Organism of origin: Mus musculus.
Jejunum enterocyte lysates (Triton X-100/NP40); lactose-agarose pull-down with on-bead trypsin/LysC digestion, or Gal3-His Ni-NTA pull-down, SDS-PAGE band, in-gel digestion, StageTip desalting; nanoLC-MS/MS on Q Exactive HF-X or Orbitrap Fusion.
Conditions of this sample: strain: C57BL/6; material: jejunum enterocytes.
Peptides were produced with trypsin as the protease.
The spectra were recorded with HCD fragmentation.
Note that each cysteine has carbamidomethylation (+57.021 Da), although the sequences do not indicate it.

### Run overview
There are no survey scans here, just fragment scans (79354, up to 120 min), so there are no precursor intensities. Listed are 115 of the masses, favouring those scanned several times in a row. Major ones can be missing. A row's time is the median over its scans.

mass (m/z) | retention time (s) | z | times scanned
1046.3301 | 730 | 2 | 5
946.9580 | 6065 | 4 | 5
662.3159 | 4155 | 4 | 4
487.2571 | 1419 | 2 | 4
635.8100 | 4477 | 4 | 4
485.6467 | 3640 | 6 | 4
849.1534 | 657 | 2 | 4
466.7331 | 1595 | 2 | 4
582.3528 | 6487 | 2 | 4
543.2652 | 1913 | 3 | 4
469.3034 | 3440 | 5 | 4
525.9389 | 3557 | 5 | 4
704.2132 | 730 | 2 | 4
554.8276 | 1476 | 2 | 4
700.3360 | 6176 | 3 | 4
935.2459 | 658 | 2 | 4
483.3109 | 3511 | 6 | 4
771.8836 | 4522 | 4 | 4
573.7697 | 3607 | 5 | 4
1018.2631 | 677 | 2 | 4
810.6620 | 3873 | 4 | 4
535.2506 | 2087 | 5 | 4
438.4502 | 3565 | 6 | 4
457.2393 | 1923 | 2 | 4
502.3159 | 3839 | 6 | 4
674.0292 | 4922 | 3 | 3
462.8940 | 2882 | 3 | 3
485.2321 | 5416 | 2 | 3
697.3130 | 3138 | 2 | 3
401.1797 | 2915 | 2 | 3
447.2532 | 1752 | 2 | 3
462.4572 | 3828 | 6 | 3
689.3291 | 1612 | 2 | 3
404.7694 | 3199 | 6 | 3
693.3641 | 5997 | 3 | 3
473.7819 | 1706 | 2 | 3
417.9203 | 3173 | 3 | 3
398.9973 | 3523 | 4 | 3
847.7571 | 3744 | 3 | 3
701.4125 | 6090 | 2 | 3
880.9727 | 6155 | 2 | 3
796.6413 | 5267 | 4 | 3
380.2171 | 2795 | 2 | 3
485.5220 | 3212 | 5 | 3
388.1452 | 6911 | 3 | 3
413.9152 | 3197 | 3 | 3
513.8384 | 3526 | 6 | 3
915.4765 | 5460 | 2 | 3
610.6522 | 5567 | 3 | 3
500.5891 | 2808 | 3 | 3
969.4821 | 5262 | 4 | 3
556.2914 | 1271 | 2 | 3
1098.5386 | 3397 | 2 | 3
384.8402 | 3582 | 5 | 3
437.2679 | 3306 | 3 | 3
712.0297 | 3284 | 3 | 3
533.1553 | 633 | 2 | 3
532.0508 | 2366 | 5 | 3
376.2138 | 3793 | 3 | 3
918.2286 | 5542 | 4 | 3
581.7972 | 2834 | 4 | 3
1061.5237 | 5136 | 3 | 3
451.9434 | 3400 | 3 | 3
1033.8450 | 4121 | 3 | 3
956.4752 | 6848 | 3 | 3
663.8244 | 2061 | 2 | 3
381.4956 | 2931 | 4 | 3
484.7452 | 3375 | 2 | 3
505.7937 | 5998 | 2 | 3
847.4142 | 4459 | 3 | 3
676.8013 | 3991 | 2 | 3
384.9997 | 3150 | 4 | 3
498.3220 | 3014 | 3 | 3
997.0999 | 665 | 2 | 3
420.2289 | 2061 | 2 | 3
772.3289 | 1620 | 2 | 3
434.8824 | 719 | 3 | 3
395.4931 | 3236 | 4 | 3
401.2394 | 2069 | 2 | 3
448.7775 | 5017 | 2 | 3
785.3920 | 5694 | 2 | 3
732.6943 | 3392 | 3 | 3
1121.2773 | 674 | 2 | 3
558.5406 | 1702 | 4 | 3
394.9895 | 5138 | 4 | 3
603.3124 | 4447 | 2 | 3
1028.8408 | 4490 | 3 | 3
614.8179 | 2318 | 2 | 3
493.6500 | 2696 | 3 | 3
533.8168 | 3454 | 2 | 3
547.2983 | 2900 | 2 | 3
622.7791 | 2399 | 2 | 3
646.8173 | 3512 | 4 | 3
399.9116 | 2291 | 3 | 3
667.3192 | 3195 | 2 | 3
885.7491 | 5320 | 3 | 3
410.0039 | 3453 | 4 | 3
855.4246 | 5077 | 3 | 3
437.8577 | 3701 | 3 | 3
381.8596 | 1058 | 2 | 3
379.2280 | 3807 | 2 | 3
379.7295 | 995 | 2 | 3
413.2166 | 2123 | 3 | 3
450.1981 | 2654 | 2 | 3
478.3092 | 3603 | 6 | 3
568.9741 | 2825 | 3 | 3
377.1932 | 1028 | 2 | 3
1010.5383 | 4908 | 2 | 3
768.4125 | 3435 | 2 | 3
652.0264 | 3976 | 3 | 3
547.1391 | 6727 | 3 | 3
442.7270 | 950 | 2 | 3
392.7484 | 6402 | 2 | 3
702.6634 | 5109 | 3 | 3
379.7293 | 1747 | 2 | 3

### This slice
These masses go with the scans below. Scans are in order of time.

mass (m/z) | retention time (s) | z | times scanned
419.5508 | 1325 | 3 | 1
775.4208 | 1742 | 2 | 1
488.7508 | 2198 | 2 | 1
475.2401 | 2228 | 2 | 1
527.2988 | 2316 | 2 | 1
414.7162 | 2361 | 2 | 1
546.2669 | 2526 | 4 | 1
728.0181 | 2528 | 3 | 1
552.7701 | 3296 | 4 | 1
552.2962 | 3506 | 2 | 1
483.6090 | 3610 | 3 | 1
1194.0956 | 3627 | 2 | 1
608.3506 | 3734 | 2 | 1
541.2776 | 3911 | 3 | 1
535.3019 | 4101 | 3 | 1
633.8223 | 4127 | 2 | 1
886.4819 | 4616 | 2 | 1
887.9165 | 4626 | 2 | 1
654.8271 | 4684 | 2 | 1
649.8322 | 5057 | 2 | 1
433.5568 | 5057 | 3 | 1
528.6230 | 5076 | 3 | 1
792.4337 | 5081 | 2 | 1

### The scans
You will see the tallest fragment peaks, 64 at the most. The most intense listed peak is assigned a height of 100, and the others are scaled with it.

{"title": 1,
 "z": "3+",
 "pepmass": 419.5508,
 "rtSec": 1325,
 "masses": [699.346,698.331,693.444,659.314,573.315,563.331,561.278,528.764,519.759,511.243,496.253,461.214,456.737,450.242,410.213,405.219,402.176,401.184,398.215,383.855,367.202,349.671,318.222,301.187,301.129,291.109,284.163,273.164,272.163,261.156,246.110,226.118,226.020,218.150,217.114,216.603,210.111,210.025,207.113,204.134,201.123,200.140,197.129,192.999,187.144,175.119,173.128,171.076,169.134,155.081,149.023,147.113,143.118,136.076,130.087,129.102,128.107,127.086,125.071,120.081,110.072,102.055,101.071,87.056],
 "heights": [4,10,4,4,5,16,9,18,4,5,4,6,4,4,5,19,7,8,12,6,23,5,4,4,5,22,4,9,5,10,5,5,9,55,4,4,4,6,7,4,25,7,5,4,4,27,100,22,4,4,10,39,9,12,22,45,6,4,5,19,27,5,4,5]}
Ions assigned:
147.113,y(1) +K
261.156,y(2) +N
398.215,y(3) +H
561.278,y(4) +Y
698.331,y(5) +H
349.671,y(5)^2
456.737,y(7)^2 +TI
528.764,y(9)^2 +SG
201.123,b(2) +SL
129.102,y(1)-H2O
130.087,y(1)-NH3
519.759,y(9)-H2O^2
173.128,a(2)
246.110,SGT internal
87.056,imm(N)
110.072,imm(H)
136.076,imm(Y)
Likeliest peptide: SLSGTIHYHNK - 99%

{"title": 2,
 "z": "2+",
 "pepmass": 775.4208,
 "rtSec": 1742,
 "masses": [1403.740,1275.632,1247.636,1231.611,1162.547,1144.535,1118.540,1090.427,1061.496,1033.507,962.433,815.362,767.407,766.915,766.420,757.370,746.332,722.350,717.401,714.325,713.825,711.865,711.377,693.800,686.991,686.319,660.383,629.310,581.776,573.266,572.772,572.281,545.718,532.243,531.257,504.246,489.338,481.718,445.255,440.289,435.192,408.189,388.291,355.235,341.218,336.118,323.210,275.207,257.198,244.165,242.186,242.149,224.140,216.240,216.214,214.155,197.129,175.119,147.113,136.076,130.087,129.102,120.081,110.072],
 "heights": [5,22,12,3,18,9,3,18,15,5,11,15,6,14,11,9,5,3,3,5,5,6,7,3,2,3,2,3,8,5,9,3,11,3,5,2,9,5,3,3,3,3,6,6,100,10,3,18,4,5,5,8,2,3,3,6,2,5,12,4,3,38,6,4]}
Ions assigned:
147.113,y(1) +K
275.207,y(2) +K
388.291,y(3) +I
489.338,y(4) +T
572.281,b(5)
686.319,b(6) +N
815.362,b(7) +E
408.189,b(7)^2
962.433,b(8) +F
481.718,b(8)^2
1061.496,b(9) +V
531.257,b(9)^2
1162.547,b(10) +T
581.776,b(10)^2
1275.632,b(11) +I
1403.740,b(12) +K
129.102,y(1)-H2O
130.087,y(1)-NH3
257.198,y(2)-H2O
1144.535,b(10)-H2O
572.772,b(10)-H2O^2
573.266,b(10)-NH3^2
629.310,b(11)-H2O^2
1033.507,a(9)
1247.636,a(11)
766.420,p-H2O^2
766.915,p-NH3^2
120.081,imm(F)
Likeliest peptide: RTNAENEFVTIKK - 99%

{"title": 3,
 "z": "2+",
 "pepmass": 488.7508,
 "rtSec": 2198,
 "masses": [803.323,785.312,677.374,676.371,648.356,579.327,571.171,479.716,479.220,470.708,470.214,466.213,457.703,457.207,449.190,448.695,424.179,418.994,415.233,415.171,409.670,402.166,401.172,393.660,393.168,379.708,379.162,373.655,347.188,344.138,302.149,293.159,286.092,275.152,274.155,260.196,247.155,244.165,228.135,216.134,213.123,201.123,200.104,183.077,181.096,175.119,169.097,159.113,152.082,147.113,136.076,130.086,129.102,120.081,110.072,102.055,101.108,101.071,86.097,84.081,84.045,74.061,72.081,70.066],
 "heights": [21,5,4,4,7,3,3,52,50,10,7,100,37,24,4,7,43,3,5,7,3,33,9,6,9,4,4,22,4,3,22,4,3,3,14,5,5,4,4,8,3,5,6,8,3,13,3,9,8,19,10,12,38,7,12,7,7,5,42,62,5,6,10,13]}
Ions assigned:
147.113,y(1) +K
347.188,y(3) +AE
274.155,y(5)^2 +SL
648.356,y(6) +T
129.102,y(1)-H2O
130.086,y(1)-NH3
379.708,y(7)-H2O^2
183.077,b(2)-H2O
102.055,a(1)
74.061,imm(T)
84.045,imm(E-H2O)
84.081,imm(K-NH3)
86.097,imm(L/I)
101.071,imm(Q)
101.108,imm(K)
Likeliest peptide: [Acetyl]-SAQTSLAEK - 90%

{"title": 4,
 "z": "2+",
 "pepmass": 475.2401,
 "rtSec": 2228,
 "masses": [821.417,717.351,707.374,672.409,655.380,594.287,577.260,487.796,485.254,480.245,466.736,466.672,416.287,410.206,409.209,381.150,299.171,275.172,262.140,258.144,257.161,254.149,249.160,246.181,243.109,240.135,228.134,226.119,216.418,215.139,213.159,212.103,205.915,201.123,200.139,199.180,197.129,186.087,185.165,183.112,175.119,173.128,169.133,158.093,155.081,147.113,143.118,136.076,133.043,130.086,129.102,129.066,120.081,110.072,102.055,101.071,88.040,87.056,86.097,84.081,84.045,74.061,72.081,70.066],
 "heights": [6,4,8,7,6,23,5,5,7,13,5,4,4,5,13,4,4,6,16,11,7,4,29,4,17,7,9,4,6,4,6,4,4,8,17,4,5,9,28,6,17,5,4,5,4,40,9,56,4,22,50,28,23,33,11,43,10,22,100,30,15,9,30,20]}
Ions assigned:
147.113,y(1) +K
262.140,y(2) +D
409.209,y(3) +F
480.245,y(4) +A
594.287,y(5) +N
707.374,y(6) +I
821.417,y(7) +N
129.066,b(2) +GA
243.109,b(3) +N
129.102,y(1)-H2O
130.086,y(1)-NH3
577.260,y(5)-NH3
101.071,a(2)
299.171,ANI internal
84.081,imm(K-NH3)
86.097,imm(L/I)
87.056,imm(N)
88.040,imm(D)
120.081,imm(F)
Likeliest peptide: GANINAFDK - 99%

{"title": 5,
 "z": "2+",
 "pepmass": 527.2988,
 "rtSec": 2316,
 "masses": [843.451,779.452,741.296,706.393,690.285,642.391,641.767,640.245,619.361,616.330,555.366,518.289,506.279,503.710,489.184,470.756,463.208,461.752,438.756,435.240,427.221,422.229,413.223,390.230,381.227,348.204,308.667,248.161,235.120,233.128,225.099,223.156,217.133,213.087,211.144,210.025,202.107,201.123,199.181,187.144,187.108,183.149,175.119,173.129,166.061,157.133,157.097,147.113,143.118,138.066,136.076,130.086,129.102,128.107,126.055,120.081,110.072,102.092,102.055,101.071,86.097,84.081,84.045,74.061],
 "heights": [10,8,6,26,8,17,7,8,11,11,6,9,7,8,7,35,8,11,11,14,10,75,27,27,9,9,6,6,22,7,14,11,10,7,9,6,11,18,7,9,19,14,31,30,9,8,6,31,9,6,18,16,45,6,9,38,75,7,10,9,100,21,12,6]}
Ions assigned:
175.119,y(1) +R
506.279,y(4) +AM[Oxidation]I
706.393,y(6) +SL
843.451,y(7) +H
422.229,y(7)^2
470.756,y(8)^2 +P
211.144,b(2) +LP
348.204,b(3) +H
435.240,b(4) +S
619.361,b(6) +LA
555.366,y(5)-CH4SO
642.391,y(6)-CH4SO
779.452,y(7)-CH4SO
390.230,y(7)-CH4SO^2
413.223,y(7)-H2O^2
438.756,y(8)-CH4SO^2
461.752,y(8)-H2O^2
183.149,a(2)
518.289,p-H2O^2
173.129,SL-CO internal
201.123,SL internal
225.099,HS internal
235.120,PH internal
86.097,imm(L/I)
110.072,imm(H)
Likeliest peptide: LPHSLAM[Oxidation]IR - 99%

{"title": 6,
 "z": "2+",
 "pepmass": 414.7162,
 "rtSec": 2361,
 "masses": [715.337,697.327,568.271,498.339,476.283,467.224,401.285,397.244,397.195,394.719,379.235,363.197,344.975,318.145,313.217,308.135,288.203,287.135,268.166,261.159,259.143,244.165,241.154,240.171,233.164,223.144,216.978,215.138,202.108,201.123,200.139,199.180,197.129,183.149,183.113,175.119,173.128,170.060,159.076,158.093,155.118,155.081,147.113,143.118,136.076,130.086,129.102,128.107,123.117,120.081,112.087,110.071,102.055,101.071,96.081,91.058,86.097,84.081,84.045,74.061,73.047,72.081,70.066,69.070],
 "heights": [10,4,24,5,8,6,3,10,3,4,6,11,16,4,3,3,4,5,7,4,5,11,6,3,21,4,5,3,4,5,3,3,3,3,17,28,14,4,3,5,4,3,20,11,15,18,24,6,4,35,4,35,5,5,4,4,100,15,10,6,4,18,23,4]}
Ions assigned:
147.113,y(1) +K
715.337,y(6)
261.159,b(2) +LF
568.271,b(5) +SGY
129.102,y(1)-H2O
130.086,y(1)-NH3
697.327,y(6)-H2O
233.164,a(2)
84.081,imm(K-NH3)
86.097,imm(L/I)
120.081,imm(F)
136.076,imm(Y)
Likeliest peptide: LFSGYNK - 95%

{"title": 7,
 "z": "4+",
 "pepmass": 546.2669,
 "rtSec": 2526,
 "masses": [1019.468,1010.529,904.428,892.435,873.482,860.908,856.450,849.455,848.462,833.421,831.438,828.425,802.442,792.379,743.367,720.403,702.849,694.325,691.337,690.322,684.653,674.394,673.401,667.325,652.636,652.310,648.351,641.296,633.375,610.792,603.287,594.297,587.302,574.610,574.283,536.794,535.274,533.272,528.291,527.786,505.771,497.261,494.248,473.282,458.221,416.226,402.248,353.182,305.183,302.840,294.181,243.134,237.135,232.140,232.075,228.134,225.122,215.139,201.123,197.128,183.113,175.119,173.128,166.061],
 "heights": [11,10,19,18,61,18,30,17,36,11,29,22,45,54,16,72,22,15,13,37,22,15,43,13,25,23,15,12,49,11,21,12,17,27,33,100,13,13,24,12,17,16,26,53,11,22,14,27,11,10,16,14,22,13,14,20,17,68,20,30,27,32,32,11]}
Ions assigned:
175.119,y(1) +R
402.248,y(3) +NI
473.282,y(4) +A
673.401,y(6) +SI
802.442,y(7) +E
873.482,y(8) +A
1010.529,y(9) +H
505.771,y(9)^2
587.302,y(10)^2 +Y
792.379,y(14)^2
860.908,y(15)^2 +H
574.283,y(15)^3
904.428,y(16)^2 +S
603.287,y(16)^3
652.310,y(17)^3 +F
690.322,y(18)^3 +N
228.134,b(2) +LN
856.450,y(8)-NH3
497.261,y(9)-NH3^2
Likeliest peptide: LNFSHGSHEYHAESIANIR - 99%

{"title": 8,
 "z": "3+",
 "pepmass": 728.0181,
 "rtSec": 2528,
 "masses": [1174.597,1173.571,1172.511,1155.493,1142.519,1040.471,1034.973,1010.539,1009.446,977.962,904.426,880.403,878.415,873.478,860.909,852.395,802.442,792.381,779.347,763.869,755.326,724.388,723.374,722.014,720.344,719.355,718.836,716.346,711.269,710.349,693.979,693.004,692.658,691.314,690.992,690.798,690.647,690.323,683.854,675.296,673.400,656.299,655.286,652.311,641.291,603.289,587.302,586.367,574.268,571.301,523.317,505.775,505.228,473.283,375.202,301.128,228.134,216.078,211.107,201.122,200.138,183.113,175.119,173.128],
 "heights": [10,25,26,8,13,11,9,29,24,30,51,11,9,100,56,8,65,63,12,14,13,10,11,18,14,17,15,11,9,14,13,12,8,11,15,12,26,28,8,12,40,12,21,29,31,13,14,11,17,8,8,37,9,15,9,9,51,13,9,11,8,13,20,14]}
Same neutral mass as scan 7, at another charge and at about the same time. Shared peaks include scan 7's y(9)^2, y(10)^2, y(14)^2, y(15)^2, y(16)^2, y(16)^3, y(17)^3 and y(18)^3.
Ions assigned:
175.119,y(1) +R
473.283,y(4) +ANI
586.367,y(5) +I
673.400,y(6) +S
802.442,y(7) +E
873.478,y(8) +A
1010.539,y(9) +H
505.775,y(9)^2
587.302,y(10)^2 +Y
763.869,y(13)^2 +SHE
792.381,y(14)^2 +G
860.909,y(15)^2 +H
904.426,y(16)^2 +S
603.289,y(16)^3
977.962,y(17)^2 +F
652.311,y(17)^3
1034.973,y(18)^2 +N
690.323,y(18)^3
228.134,b(2) +LN
375.202,b(3) +F
880.403,b(8)
1009.446,b(9) +E
505.228,b(9)^2
1172.511,b(10) +Y
655.286,b(11)^2 +H
755.326,b(13)^2 +AE
852.395,y(15)-NH3^2
211.107,b(2)-NH3
1155.493,b(10)-NH3
200.138,a(2)
722.014,p-H2O^3
173.128,SI-CO internal
183.113,SI-H2O internal
201.122,SI internal
301.128,YH internal
Likeliest peptide: LNFSHGSHEYHAESIANIR - 99%

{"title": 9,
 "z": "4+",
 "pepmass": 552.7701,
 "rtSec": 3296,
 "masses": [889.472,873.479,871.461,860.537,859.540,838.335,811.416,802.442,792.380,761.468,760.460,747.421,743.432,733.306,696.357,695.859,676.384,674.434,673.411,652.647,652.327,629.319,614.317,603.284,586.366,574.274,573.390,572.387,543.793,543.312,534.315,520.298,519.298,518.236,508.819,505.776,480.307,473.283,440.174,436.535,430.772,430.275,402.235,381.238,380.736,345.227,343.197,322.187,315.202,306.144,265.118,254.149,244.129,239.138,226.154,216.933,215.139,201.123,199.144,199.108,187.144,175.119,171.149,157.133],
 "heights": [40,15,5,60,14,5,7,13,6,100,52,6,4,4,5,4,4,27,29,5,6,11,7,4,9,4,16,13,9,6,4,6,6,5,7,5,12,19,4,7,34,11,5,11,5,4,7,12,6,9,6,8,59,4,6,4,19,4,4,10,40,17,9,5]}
Compared with scan 7, the neutral mass is about 26.01 Da heavier. The peaks in common include scan 7's y(1), y(4), y(7), y(8), y(9)^2, y(14)^2, y(15)^3 and y(16)^3. Shifted by that mass: that scan's b(2) to 254.149.
Ions assigned:
175.119,y(1) +R
473.283,y(4) +ANI
586.366,y(5) +I
802.442,y(7) +ES
873.479,y(8) +A
505.776,y(9)^2 +H
792.380,y(14)^2
574.274,y(15)^3 +H
603.284,y(16)^3 +S
254.149,b(2) +[Delta:H(2)C(2)]-LN
518.236,b(9)^2
226.154,a(2)
Likeliest peptide: [Delta:H(2)C(2)]-LNFSHGSHEYHAESIANIR - 70%

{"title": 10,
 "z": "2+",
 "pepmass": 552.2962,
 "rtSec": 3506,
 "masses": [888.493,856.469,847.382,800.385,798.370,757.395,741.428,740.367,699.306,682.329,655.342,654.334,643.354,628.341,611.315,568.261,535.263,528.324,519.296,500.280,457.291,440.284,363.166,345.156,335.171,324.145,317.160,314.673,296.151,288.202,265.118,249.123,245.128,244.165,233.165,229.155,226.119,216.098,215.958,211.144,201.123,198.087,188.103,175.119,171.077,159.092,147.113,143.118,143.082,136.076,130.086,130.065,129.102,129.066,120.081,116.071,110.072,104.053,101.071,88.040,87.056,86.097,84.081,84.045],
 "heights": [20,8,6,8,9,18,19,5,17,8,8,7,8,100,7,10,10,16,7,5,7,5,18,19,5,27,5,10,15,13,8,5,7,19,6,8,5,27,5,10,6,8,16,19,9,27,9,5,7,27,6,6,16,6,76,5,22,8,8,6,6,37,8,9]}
Ions assigned:
175.119,y(1) +R
628.341,y(5)
314.673,y(5)^2
741.428,y(6) +I
888.493,y(7) +F
216.098,b(2) +NT
363.166,b(3) +F
611.315,y(5)-NH3
198.087,b(2)-H2O
345.156,b(3)-H2O
87.056,a(1)
188.103,a(2)
335.171,a(3)
211.144,IP internal
249.123,TF internal
84.045,imm(E-H2O)
86.097,imm(L/I)
120.081,imm(F)
Likeliest peptide: NTFIPLNER - 95%
Likely interfering peptide: HWPFMVVNDAGRPK, charge 3, m/z 551.95; its peaks: y(1) 147.113, y(2) 244.165, b(2) 324.145, y(4) 457.291, y(5) 528.324, y(6) 643.354, b(5) 699.306, y(7) 757.395, b(6) 798.370, y(8) 856.469

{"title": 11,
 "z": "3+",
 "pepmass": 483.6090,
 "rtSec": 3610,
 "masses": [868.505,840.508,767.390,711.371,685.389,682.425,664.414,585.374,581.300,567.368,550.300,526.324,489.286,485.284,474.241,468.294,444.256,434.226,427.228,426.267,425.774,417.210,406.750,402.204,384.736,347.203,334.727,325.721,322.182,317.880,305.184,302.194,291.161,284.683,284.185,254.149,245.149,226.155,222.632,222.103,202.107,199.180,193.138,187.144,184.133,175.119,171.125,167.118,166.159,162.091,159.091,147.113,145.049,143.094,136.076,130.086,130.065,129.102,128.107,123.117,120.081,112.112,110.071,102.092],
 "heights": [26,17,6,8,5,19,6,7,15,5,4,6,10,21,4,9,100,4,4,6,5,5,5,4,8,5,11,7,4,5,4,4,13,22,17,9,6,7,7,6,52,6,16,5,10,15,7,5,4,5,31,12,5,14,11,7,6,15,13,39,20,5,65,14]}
Ions assigned:
175.119,y(1) +R
347.203,y(3) +TA
444.256,y(4) +P
222.632,y(4)^2
291.161,y(5)^2 +H
767.390,y(6) +W
468.294,b(4)
682.425,b(6) +IT
868.505,b(7) +W
427.228,y(4)-NH3
664.414,b(6)-H2O
171.125,a(1)
840.508,a(7)
110.071,imm(H)
159.091,imm(W)
Likeliest peptide: [Acetyl]-RVGIITWHPTAR - 70%

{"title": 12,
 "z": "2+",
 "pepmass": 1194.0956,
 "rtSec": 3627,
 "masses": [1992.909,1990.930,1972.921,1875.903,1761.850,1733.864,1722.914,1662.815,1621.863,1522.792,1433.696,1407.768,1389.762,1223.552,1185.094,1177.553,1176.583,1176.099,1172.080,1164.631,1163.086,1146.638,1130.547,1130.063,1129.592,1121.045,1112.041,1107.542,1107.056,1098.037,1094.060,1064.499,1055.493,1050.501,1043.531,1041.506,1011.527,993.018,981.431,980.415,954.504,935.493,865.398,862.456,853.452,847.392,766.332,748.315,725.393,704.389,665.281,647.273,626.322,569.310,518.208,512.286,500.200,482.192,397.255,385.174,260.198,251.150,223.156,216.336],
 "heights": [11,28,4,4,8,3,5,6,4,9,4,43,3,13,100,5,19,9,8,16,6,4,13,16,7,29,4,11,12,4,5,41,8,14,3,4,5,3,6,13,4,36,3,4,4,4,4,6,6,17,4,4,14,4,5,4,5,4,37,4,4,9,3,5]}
Ions assigned:
260.198,y(2) +IK
397.255,y(3) +H
512.286,y(4) +D
569.310,y(5) +G
626.322,y(6) +G
725.393,y(7) +V
853.452,y(8) +Q
954.504,y(9) +T
1164.631,y(11) +PL
1407.768,y(13) +SR
704.389,y(13)^2
1522.792,y(14) +D
1621.863,y(15) +V
1722.914,y(16) +T
935.493,y(17)^2 +F
993.018,y(18)^2 +D
1043.531,y(19)^2 +T
1094.060,y(20)^2 +T
1129.592,y(21)^2 +A
518.208,b(5)
665.281,b(6) +F
766.332,b(7) +T
865.398,b(8) +V
980.415,b(9) +D
1223.552,b(11) +SR
1433.696,b(13) +PL
1662.815,b(15) +TQ
1761.850,b(16) +V
1875.903,b(18) +GG
1990.930,b(19) +D
1064.499,b(20)^2 +H
1121.045,b(21)^2 +I
1146.638,y(11)-H2O
1389.762,y(13)-H2O
385.174,b(4)-H2O
500.200,b(5)-H2O
647.273,b(6)-H2O
748.315,b(7)-H2O
847.392,b(8)-H2O
1972.921,b(19)-H2O
1055.493,b(20)-H2O^2
1112.041,b(21)-H2O^2
1733.864,a(16)
1185.094,p-H2O^2
223.156,HI-CO internal
251.150,HI internal
Likeliest peptide: EATTDFTVDSRPLTQVGGDHIK - 99%

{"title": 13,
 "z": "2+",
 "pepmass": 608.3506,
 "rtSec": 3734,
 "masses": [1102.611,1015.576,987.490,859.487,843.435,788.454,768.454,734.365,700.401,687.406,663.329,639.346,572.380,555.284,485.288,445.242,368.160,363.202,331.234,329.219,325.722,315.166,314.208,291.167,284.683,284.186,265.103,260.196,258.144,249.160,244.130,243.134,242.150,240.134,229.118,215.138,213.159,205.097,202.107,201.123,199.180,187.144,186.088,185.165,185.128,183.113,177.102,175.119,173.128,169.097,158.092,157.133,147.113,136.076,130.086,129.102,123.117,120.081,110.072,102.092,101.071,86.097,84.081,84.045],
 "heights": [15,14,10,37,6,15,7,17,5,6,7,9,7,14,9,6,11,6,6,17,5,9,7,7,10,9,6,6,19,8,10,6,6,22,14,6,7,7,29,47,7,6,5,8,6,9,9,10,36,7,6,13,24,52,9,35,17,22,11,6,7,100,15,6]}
Ions assigned:
147.113,y(1) +K
260.196,y(2) +L
331.234,y(3) +A
572.380,y(5) +IQ
687.406,y(6) +D
788.454,y(7) +T
859.487,y(8) +A
1015.576,y(10) +GV
1102.611,y(11) +S
201.123,b(2) +IS
258.144,b(3) +G
129.102,y(1)-H2O
130.086,y(1)-NH3
314.208,y(3)-NH3
183.113,b(2)-H2O
240.134,b(3)-H2O
173.128,a(2)
157.133,AL-CO internal
185.128,AL internal
229.118,DI internal
242.150,IQ internal
244.130,SGV internal
315.166,SGVA internal
84.045,imm(Q-NH3)
84.081,imm(K-NH3)
86.097,imm(L/I)
101.071,imm(Q)
Likeliest peptide: ISGVATDIQALK - 99%

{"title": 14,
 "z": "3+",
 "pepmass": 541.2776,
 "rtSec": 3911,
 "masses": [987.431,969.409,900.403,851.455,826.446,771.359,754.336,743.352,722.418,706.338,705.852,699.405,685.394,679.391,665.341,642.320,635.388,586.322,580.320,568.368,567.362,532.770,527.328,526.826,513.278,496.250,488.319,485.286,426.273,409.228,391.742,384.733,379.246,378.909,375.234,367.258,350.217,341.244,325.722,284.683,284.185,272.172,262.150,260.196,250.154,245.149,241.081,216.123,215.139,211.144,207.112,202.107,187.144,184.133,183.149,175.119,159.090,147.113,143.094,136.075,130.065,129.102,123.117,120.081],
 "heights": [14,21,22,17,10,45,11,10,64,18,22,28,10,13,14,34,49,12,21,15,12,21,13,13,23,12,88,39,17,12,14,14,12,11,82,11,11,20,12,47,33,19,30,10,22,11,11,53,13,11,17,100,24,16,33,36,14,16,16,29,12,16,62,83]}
Ions assigned:
175.119,y(1) +R
262.150,y(2) +S
375.234,y(3) +L
488.319,y(4) +L
635.388,y(5) +F
722.418,y(6) +S
851.455,y(7) +E
513.278,b(4)
642.320,b(5) +E
771.359,b(6) +E
900.403,b(7) +E
987.431,b(8) +S
496.250,b(4)-NH3
754.336,b(6)-NH3
120.081,imm(F)
Likeliest peptide: QRLDEEESFLLSR - 99%

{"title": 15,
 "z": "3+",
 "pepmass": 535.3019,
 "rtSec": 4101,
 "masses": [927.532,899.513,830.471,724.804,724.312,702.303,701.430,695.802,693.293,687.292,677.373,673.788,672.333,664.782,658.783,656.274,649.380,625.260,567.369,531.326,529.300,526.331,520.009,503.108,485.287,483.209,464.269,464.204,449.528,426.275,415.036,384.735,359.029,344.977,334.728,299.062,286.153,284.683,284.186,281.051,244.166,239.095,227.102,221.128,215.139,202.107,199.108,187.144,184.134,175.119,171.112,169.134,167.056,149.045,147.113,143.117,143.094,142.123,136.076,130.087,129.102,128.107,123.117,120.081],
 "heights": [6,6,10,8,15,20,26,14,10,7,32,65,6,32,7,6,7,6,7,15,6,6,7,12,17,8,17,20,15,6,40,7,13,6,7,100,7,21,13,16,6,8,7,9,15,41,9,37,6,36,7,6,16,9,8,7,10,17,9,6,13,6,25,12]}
Ions assigned: -
Likeliest peptide: no reliable match

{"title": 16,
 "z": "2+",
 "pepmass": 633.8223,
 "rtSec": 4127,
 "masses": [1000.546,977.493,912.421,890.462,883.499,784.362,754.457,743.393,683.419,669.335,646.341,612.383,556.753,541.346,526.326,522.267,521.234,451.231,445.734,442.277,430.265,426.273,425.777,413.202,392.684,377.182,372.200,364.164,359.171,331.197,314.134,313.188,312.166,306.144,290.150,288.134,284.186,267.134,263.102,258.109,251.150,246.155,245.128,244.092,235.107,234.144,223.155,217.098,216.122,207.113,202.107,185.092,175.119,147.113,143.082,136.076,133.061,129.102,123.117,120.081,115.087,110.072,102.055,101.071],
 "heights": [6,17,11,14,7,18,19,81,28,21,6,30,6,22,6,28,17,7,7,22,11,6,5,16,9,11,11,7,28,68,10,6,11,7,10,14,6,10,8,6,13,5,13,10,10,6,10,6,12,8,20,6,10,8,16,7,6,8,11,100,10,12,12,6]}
Ions assigned:
147.113,y(1) +K
234.144,y(2) +S
331.197,y(3) +P
430.265,y(4) +V
646.341,y(6) +SE
743.393,y(7) +P
372.200,y(7)^2
890.462,y(8) +F
445.734,y(8)^2
977.493,y(9) +S
143.082,b(2) +AA
290.150,b(3) +F
377.182,b(4) +S
129.102,y(1)-H2O
313.188,y(3)-H2O
359.171,b(4)-H2O
115.087,a(2)
185.092,PS internal
207.113,FS-CO internal
217.098,FS-H2O internal
235.107,FS internal
245.128,FP internal
288.134,AFS-H2O internal
306.144,AFS internal
314.134,PSE internal
413.202,PSEV internal
102.055,imm(E)
120.081,imm(F)
Likeliest peptide: AAFSFPSEVPSK - 99%

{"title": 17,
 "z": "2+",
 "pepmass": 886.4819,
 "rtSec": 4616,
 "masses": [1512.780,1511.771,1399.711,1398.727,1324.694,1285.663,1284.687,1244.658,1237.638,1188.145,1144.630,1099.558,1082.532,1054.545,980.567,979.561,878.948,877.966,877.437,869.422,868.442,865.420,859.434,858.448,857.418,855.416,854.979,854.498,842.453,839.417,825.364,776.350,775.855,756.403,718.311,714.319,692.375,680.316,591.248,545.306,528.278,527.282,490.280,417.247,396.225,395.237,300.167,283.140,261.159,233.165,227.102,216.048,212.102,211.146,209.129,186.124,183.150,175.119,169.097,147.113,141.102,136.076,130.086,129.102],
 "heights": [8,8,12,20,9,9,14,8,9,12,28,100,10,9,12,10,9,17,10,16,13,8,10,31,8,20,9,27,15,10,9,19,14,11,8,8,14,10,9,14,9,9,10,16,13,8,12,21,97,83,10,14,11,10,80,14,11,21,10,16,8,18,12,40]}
Ions assigned:
147.113,y(1) +K
417.247,y(4) +GVN
692.375,y(6) +FQ
1099.558,y(9) +PFY
1284.687,y(11) +GK
1398.727,y(12) +N
1511.771,y(13) +I
261.159,b(2) +FL
545.306,b(5) +ING
756.403,b(13)^2
129.102,y(1)-H2O
130.086,y(1)-NH3
1082.532,y(9)-NH3
528.278,b(5)-NH3
233.165,a(2)
877.966,p-NH3^2
300.167,NGK internal
136.076,imm(Y)
1512.780,y(13) 13C
Likeliest peptide: FLINGKPFYFQGVNK - 99%

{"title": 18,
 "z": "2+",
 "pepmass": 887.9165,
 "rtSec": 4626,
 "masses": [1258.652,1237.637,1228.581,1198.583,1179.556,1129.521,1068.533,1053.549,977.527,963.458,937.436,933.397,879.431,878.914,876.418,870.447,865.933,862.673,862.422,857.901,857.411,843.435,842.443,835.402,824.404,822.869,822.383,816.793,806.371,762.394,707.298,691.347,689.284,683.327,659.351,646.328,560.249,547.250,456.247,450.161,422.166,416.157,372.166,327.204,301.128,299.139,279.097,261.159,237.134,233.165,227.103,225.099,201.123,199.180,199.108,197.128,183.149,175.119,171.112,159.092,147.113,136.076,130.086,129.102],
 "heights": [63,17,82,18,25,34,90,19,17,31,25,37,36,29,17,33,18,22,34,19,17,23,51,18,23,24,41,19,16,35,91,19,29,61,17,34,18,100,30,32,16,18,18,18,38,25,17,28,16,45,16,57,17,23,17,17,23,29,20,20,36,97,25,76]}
Ions assigned:
547.250,y(4)
646.328,y(5) +V
842.443,y(7) +PV
1068.533,y(9) +PE
762.394,y(13)^2
450.161,b(5)
707.298,b(7) +KE
933.397,b(9) +PE
1129.521,b(11) +PV
1228.581,b(12) +V
683.327,b(13)^2 +H
822.383,b(15)^2 +YD
1179.556,y(10)-H2O
560.249,b(6)-H2O
689.284,b(7)-H2O
422.166,a(5)
878.914,p-H2O^2
171.112,PT-CO internal
197.128,PV internal
199.108,PT internal
227.103,EP internal
237.134,VH internal
279.097,YD internal
301.128,HY internal
327.204,PTK internal
416.157,HYD internal
456.247,PTKE internal
659.351,PEPVVH internal
136.076,imm(Y)
Likeliest peptide: GGDPTKEPEPVVHYDI + a sodium ion in place of a proton (+21.982 Da) (site open) - 90%

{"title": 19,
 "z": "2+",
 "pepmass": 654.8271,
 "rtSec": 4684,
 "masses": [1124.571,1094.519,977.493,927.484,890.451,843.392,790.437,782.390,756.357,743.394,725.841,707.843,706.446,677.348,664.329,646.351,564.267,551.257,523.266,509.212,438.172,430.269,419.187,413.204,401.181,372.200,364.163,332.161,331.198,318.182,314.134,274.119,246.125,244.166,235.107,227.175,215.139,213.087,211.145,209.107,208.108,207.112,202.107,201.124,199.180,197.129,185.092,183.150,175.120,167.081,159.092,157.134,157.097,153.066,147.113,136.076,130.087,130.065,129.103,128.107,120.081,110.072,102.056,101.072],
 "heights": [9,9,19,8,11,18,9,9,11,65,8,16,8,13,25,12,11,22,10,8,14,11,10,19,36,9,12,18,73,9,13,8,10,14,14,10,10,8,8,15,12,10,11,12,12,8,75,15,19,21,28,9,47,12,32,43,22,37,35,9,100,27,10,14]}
Against scan 16, this peptide measures about 42.01 Da heavier. Shared peaks include that scan's y(1), y(3), y(4), y(7), y(7)^2 and y(9). Moved by the same mass: scan 16's b(2) to 185.092, b(3) to 332.161.
Ions assigned:
147.113,y(1) +K
331.198,y(3) +PS
430.269,y(4) +V
743.394,y(7) +PSE
372.200,y(7)^2
977.493,y(9) +SF
1124.571,y(10) +F
185.092,b(2) +[Acetyl]-AA
332.161,b(3) +F
129.103,y(1)-H2O
130.087,y(1)-NH3
167.081,b(2)-H2O
401.181,b(4)-H2O
157.097,a(2)
197.129,VP internal
207.112,FS-CO internal
235.107,FS internal
314.134,PSE internal
413.204,PSEV internal
102.056,imm(E)
120.081,imm(F)
Likeliest peptide: [Acetyl]-AAFSFPSEVPSK - 85%

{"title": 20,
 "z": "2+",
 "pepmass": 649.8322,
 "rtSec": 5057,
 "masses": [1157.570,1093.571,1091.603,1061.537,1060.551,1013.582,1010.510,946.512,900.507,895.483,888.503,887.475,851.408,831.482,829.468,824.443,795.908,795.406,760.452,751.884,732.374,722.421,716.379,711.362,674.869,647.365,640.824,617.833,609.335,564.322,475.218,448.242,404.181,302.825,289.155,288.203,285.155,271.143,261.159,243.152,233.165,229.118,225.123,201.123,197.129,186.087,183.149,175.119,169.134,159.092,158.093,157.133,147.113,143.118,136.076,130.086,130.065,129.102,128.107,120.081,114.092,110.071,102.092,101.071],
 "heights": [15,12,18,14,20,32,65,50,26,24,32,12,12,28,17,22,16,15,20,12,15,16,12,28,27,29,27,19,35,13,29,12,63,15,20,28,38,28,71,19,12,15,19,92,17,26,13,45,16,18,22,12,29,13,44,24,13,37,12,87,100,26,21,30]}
Ions assigned:
147.113,y(1) +K
564.322,y(4) +NFR
711.362,y(5) +M[Oxidation]
824.443,y(6) +I
895.483,y(7) +A
448.242,y(7)^2
1010.510,y(8) +D
1157.570,y(9) +F
289.155,b(2) +[Acetyl]-VF
404.181,b(3) +D
475.218,b(4) +A
129.102,y(1)-H2O
130.086,y(1)-NH3
647.365,y(5)-CH4SO
831.482,y(7)-CH4SO
946.512,y(8)-CH4SO
1093.571,y(9)-CH4SO
271.143,b(2)-H2O
114.092,a(1)
261.159,a(2)
617.833,p-CH4SO^2
640.824,p-H2O^2
120.081,imm(F)
Likeliest peptide: [Acetyl]-VFDAIM[Oxidation]NFRK - 85%

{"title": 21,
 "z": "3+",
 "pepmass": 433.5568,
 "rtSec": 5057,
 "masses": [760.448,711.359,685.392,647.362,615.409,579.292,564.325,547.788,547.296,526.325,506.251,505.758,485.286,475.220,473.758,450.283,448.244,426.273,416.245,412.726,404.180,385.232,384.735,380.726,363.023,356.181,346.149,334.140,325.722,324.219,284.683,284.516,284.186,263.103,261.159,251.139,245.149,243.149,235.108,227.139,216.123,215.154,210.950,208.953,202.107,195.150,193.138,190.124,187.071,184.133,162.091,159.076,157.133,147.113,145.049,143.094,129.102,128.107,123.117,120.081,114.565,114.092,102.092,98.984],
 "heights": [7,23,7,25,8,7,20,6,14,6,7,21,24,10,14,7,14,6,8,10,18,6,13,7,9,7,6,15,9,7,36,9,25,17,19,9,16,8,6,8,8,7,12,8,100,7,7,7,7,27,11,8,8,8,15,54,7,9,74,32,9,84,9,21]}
The same neutral mass as scan 20, in a different charge state and at about the same time. The peaks in common include scan 20's b(3), b(4), y(1), y(4), y(5) and y(7)^2.
Ions assigned:
147.113,y(1) +K
450.283,y(3) +FR
564.325,y(4) +N
711.359,y(5) +M[Oxidation]
356.181,y(5)^2
412.726,y(6)^2 +I
448.244,y(7)^2 +A
505.758,y(8)^2 +D
579.292,y(9)^2 +F
404.180,b(3) +[Acetyl]-VFD
475.220,b(4) +A
129.102,y(1)-H2O
547.296,y(4)-NH3
647.362,y(5)-CH4SO
760.448,y(6)-CH4SO
380.726,y(6)-CH4SO^2
416.245,y(7)-CH4SO^2
473.758,y(8)-CH4SO^2
114.092,a(1)
261.159,a(2)
334.140,FDA internal
120.081,imm(F)
Likeliest peptide: [Acetyl]-VFDAIM[Oxidation]NFRK - 90%

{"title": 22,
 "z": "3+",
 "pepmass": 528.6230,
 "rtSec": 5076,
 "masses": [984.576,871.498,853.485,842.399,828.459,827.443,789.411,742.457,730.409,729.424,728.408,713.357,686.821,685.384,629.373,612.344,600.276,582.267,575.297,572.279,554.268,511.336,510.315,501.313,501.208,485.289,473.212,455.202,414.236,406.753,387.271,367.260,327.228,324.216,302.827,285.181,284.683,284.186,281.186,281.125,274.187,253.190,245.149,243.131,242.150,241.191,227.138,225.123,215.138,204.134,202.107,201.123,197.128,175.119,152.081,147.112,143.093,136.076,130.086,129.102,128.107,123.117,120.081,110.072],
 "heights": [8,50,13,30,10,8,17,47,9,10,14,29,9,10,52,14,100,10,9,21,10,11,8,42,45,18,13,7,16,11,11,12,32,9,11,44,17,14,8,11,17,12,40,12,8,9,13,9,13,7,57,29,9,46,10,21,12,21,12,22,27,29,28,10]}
Ions assigned:
175.119,y(1) +R
274.187,y(2) +V
387.271,y(3) +I
501.313,y(4) +N
629.373,y(5) +Q
742.457,y(6) +L
871.498,y(7) +E
984.576,y(8) +I
281.125,b(2) +[Acetyl]-HT
501.208,b(4) +GY
600.276,b(5) +V
713.357,b(6) +I
842.399,b(7) +E
612.344,y(5)-NH3
853.485,y(7)-H2O
582.267,b(5)-H2O
152.081,a(1)
473.212,a(4)
572.279,a(5)
215.138,IE-CO internal
225.123,IE-H2O internal
242.150,LQ internal
243.131,IE internal
110.072,imm(H)
136.076,imm(Y)
Likeliest peptide: [Acetyl]-HTGYVIELQNIVR - 80%

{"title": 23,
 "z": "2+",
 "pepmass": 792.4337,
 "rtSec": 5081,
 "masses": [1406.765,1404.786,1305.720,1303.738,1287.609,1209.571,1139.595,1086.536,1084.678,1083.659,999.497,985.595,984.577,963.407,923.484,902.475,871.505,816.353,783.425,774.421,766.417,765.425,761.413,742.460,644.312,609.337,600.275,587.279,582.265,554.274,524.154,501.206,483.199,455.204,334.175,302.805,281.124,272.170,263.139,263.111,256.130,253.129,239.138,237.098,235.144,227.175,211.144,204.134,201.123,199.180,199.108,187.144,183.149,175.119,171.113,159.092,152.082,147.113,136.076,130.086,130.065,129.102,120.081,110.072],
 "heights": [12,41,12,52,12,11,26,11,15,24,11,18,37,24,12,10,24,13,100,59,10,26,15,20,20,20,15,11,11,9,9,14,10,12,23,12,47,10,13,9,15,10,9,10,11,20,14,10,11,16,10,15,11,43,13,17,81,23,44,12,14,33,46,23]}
Ions assigned:
175.119,y(1) +R
742.460,y(6)
871.505,y(7) +E
984.577,y(8) +I
1083.659,y(9) +V
1303.738,y(11) +GY
1404.786,y(12) +T
281.124,b(2) +[Acetyl]-HT
501.206,b(4) +GY
600.275,b(5) +V
263.111,b(2)-H2O
483.199,b(4)-H2O
582.265,b(5)-H2O
152.082,a(1)
253.129,a(2)
783.425,p-H2O^2
235.144,YV-CO internal
263.139,YV internal
110.072,imm(H)
136.076,imm(Y)
Likeliest peptide: [Acetyl]-HTGYVIELQNIVR - 75%

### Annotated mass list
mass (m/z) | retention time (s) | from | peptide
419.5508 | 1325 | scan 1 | SLSGTIHYHNK
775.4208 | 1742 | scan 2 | RTNAENEFVTIKK
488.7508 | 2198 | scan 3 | [Acetyl]-SAQTSLAEK
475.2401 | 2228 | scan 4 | GANINAFDK
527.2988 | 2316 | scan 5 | LPHSLAM[Oxidation]IR
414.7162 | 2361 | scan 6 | LFSGYNK
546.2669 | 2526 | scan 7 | LNFSHGSHEYHAESIANIR
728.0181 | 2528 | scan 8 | LNFSHGSHEYHAESIANIR
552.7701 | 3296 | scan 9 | [Delta:H(2)C(2)]-LNFSHGSHEYHAESIANIR (uncertain)
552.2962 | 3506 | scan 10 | NTFIPLNER
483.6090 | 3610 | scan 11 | [Acetyl]-RVGIITWHPTAR (uncertain)
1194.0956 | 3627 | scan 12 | EATTDFTVDSRPLTQVGGDHIK
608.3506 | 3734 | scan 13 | ISGVATDIQALK
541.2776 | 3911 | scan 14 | QRLDEEESFLLSR
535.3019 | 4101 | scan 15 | no label
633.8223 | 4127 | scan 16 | AAFSFPSEVPSK
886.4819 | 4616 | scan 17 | FLINGKPFYFQGVNK
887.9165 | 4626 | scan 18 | GGDPTKEPEPVVHYDI plus a sodium ion in place of a proton (+21.982 Da), site not determined
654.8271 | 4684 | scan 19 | [Acetyl]-AAFSFPSEVPSK
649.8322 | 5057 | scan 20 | [Acetyl]-VFDAIM[Oxidation]NFRK
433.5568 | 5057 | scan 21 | [Acetyl]-VFDAIM[Oxidation]NFRK
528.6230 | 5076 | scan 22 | [Acetyl]-HTGYVIELQNIVR (uncertain)
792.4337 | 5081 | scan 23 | [Acetyl]-HTGYVIELQNIVR (uncertain)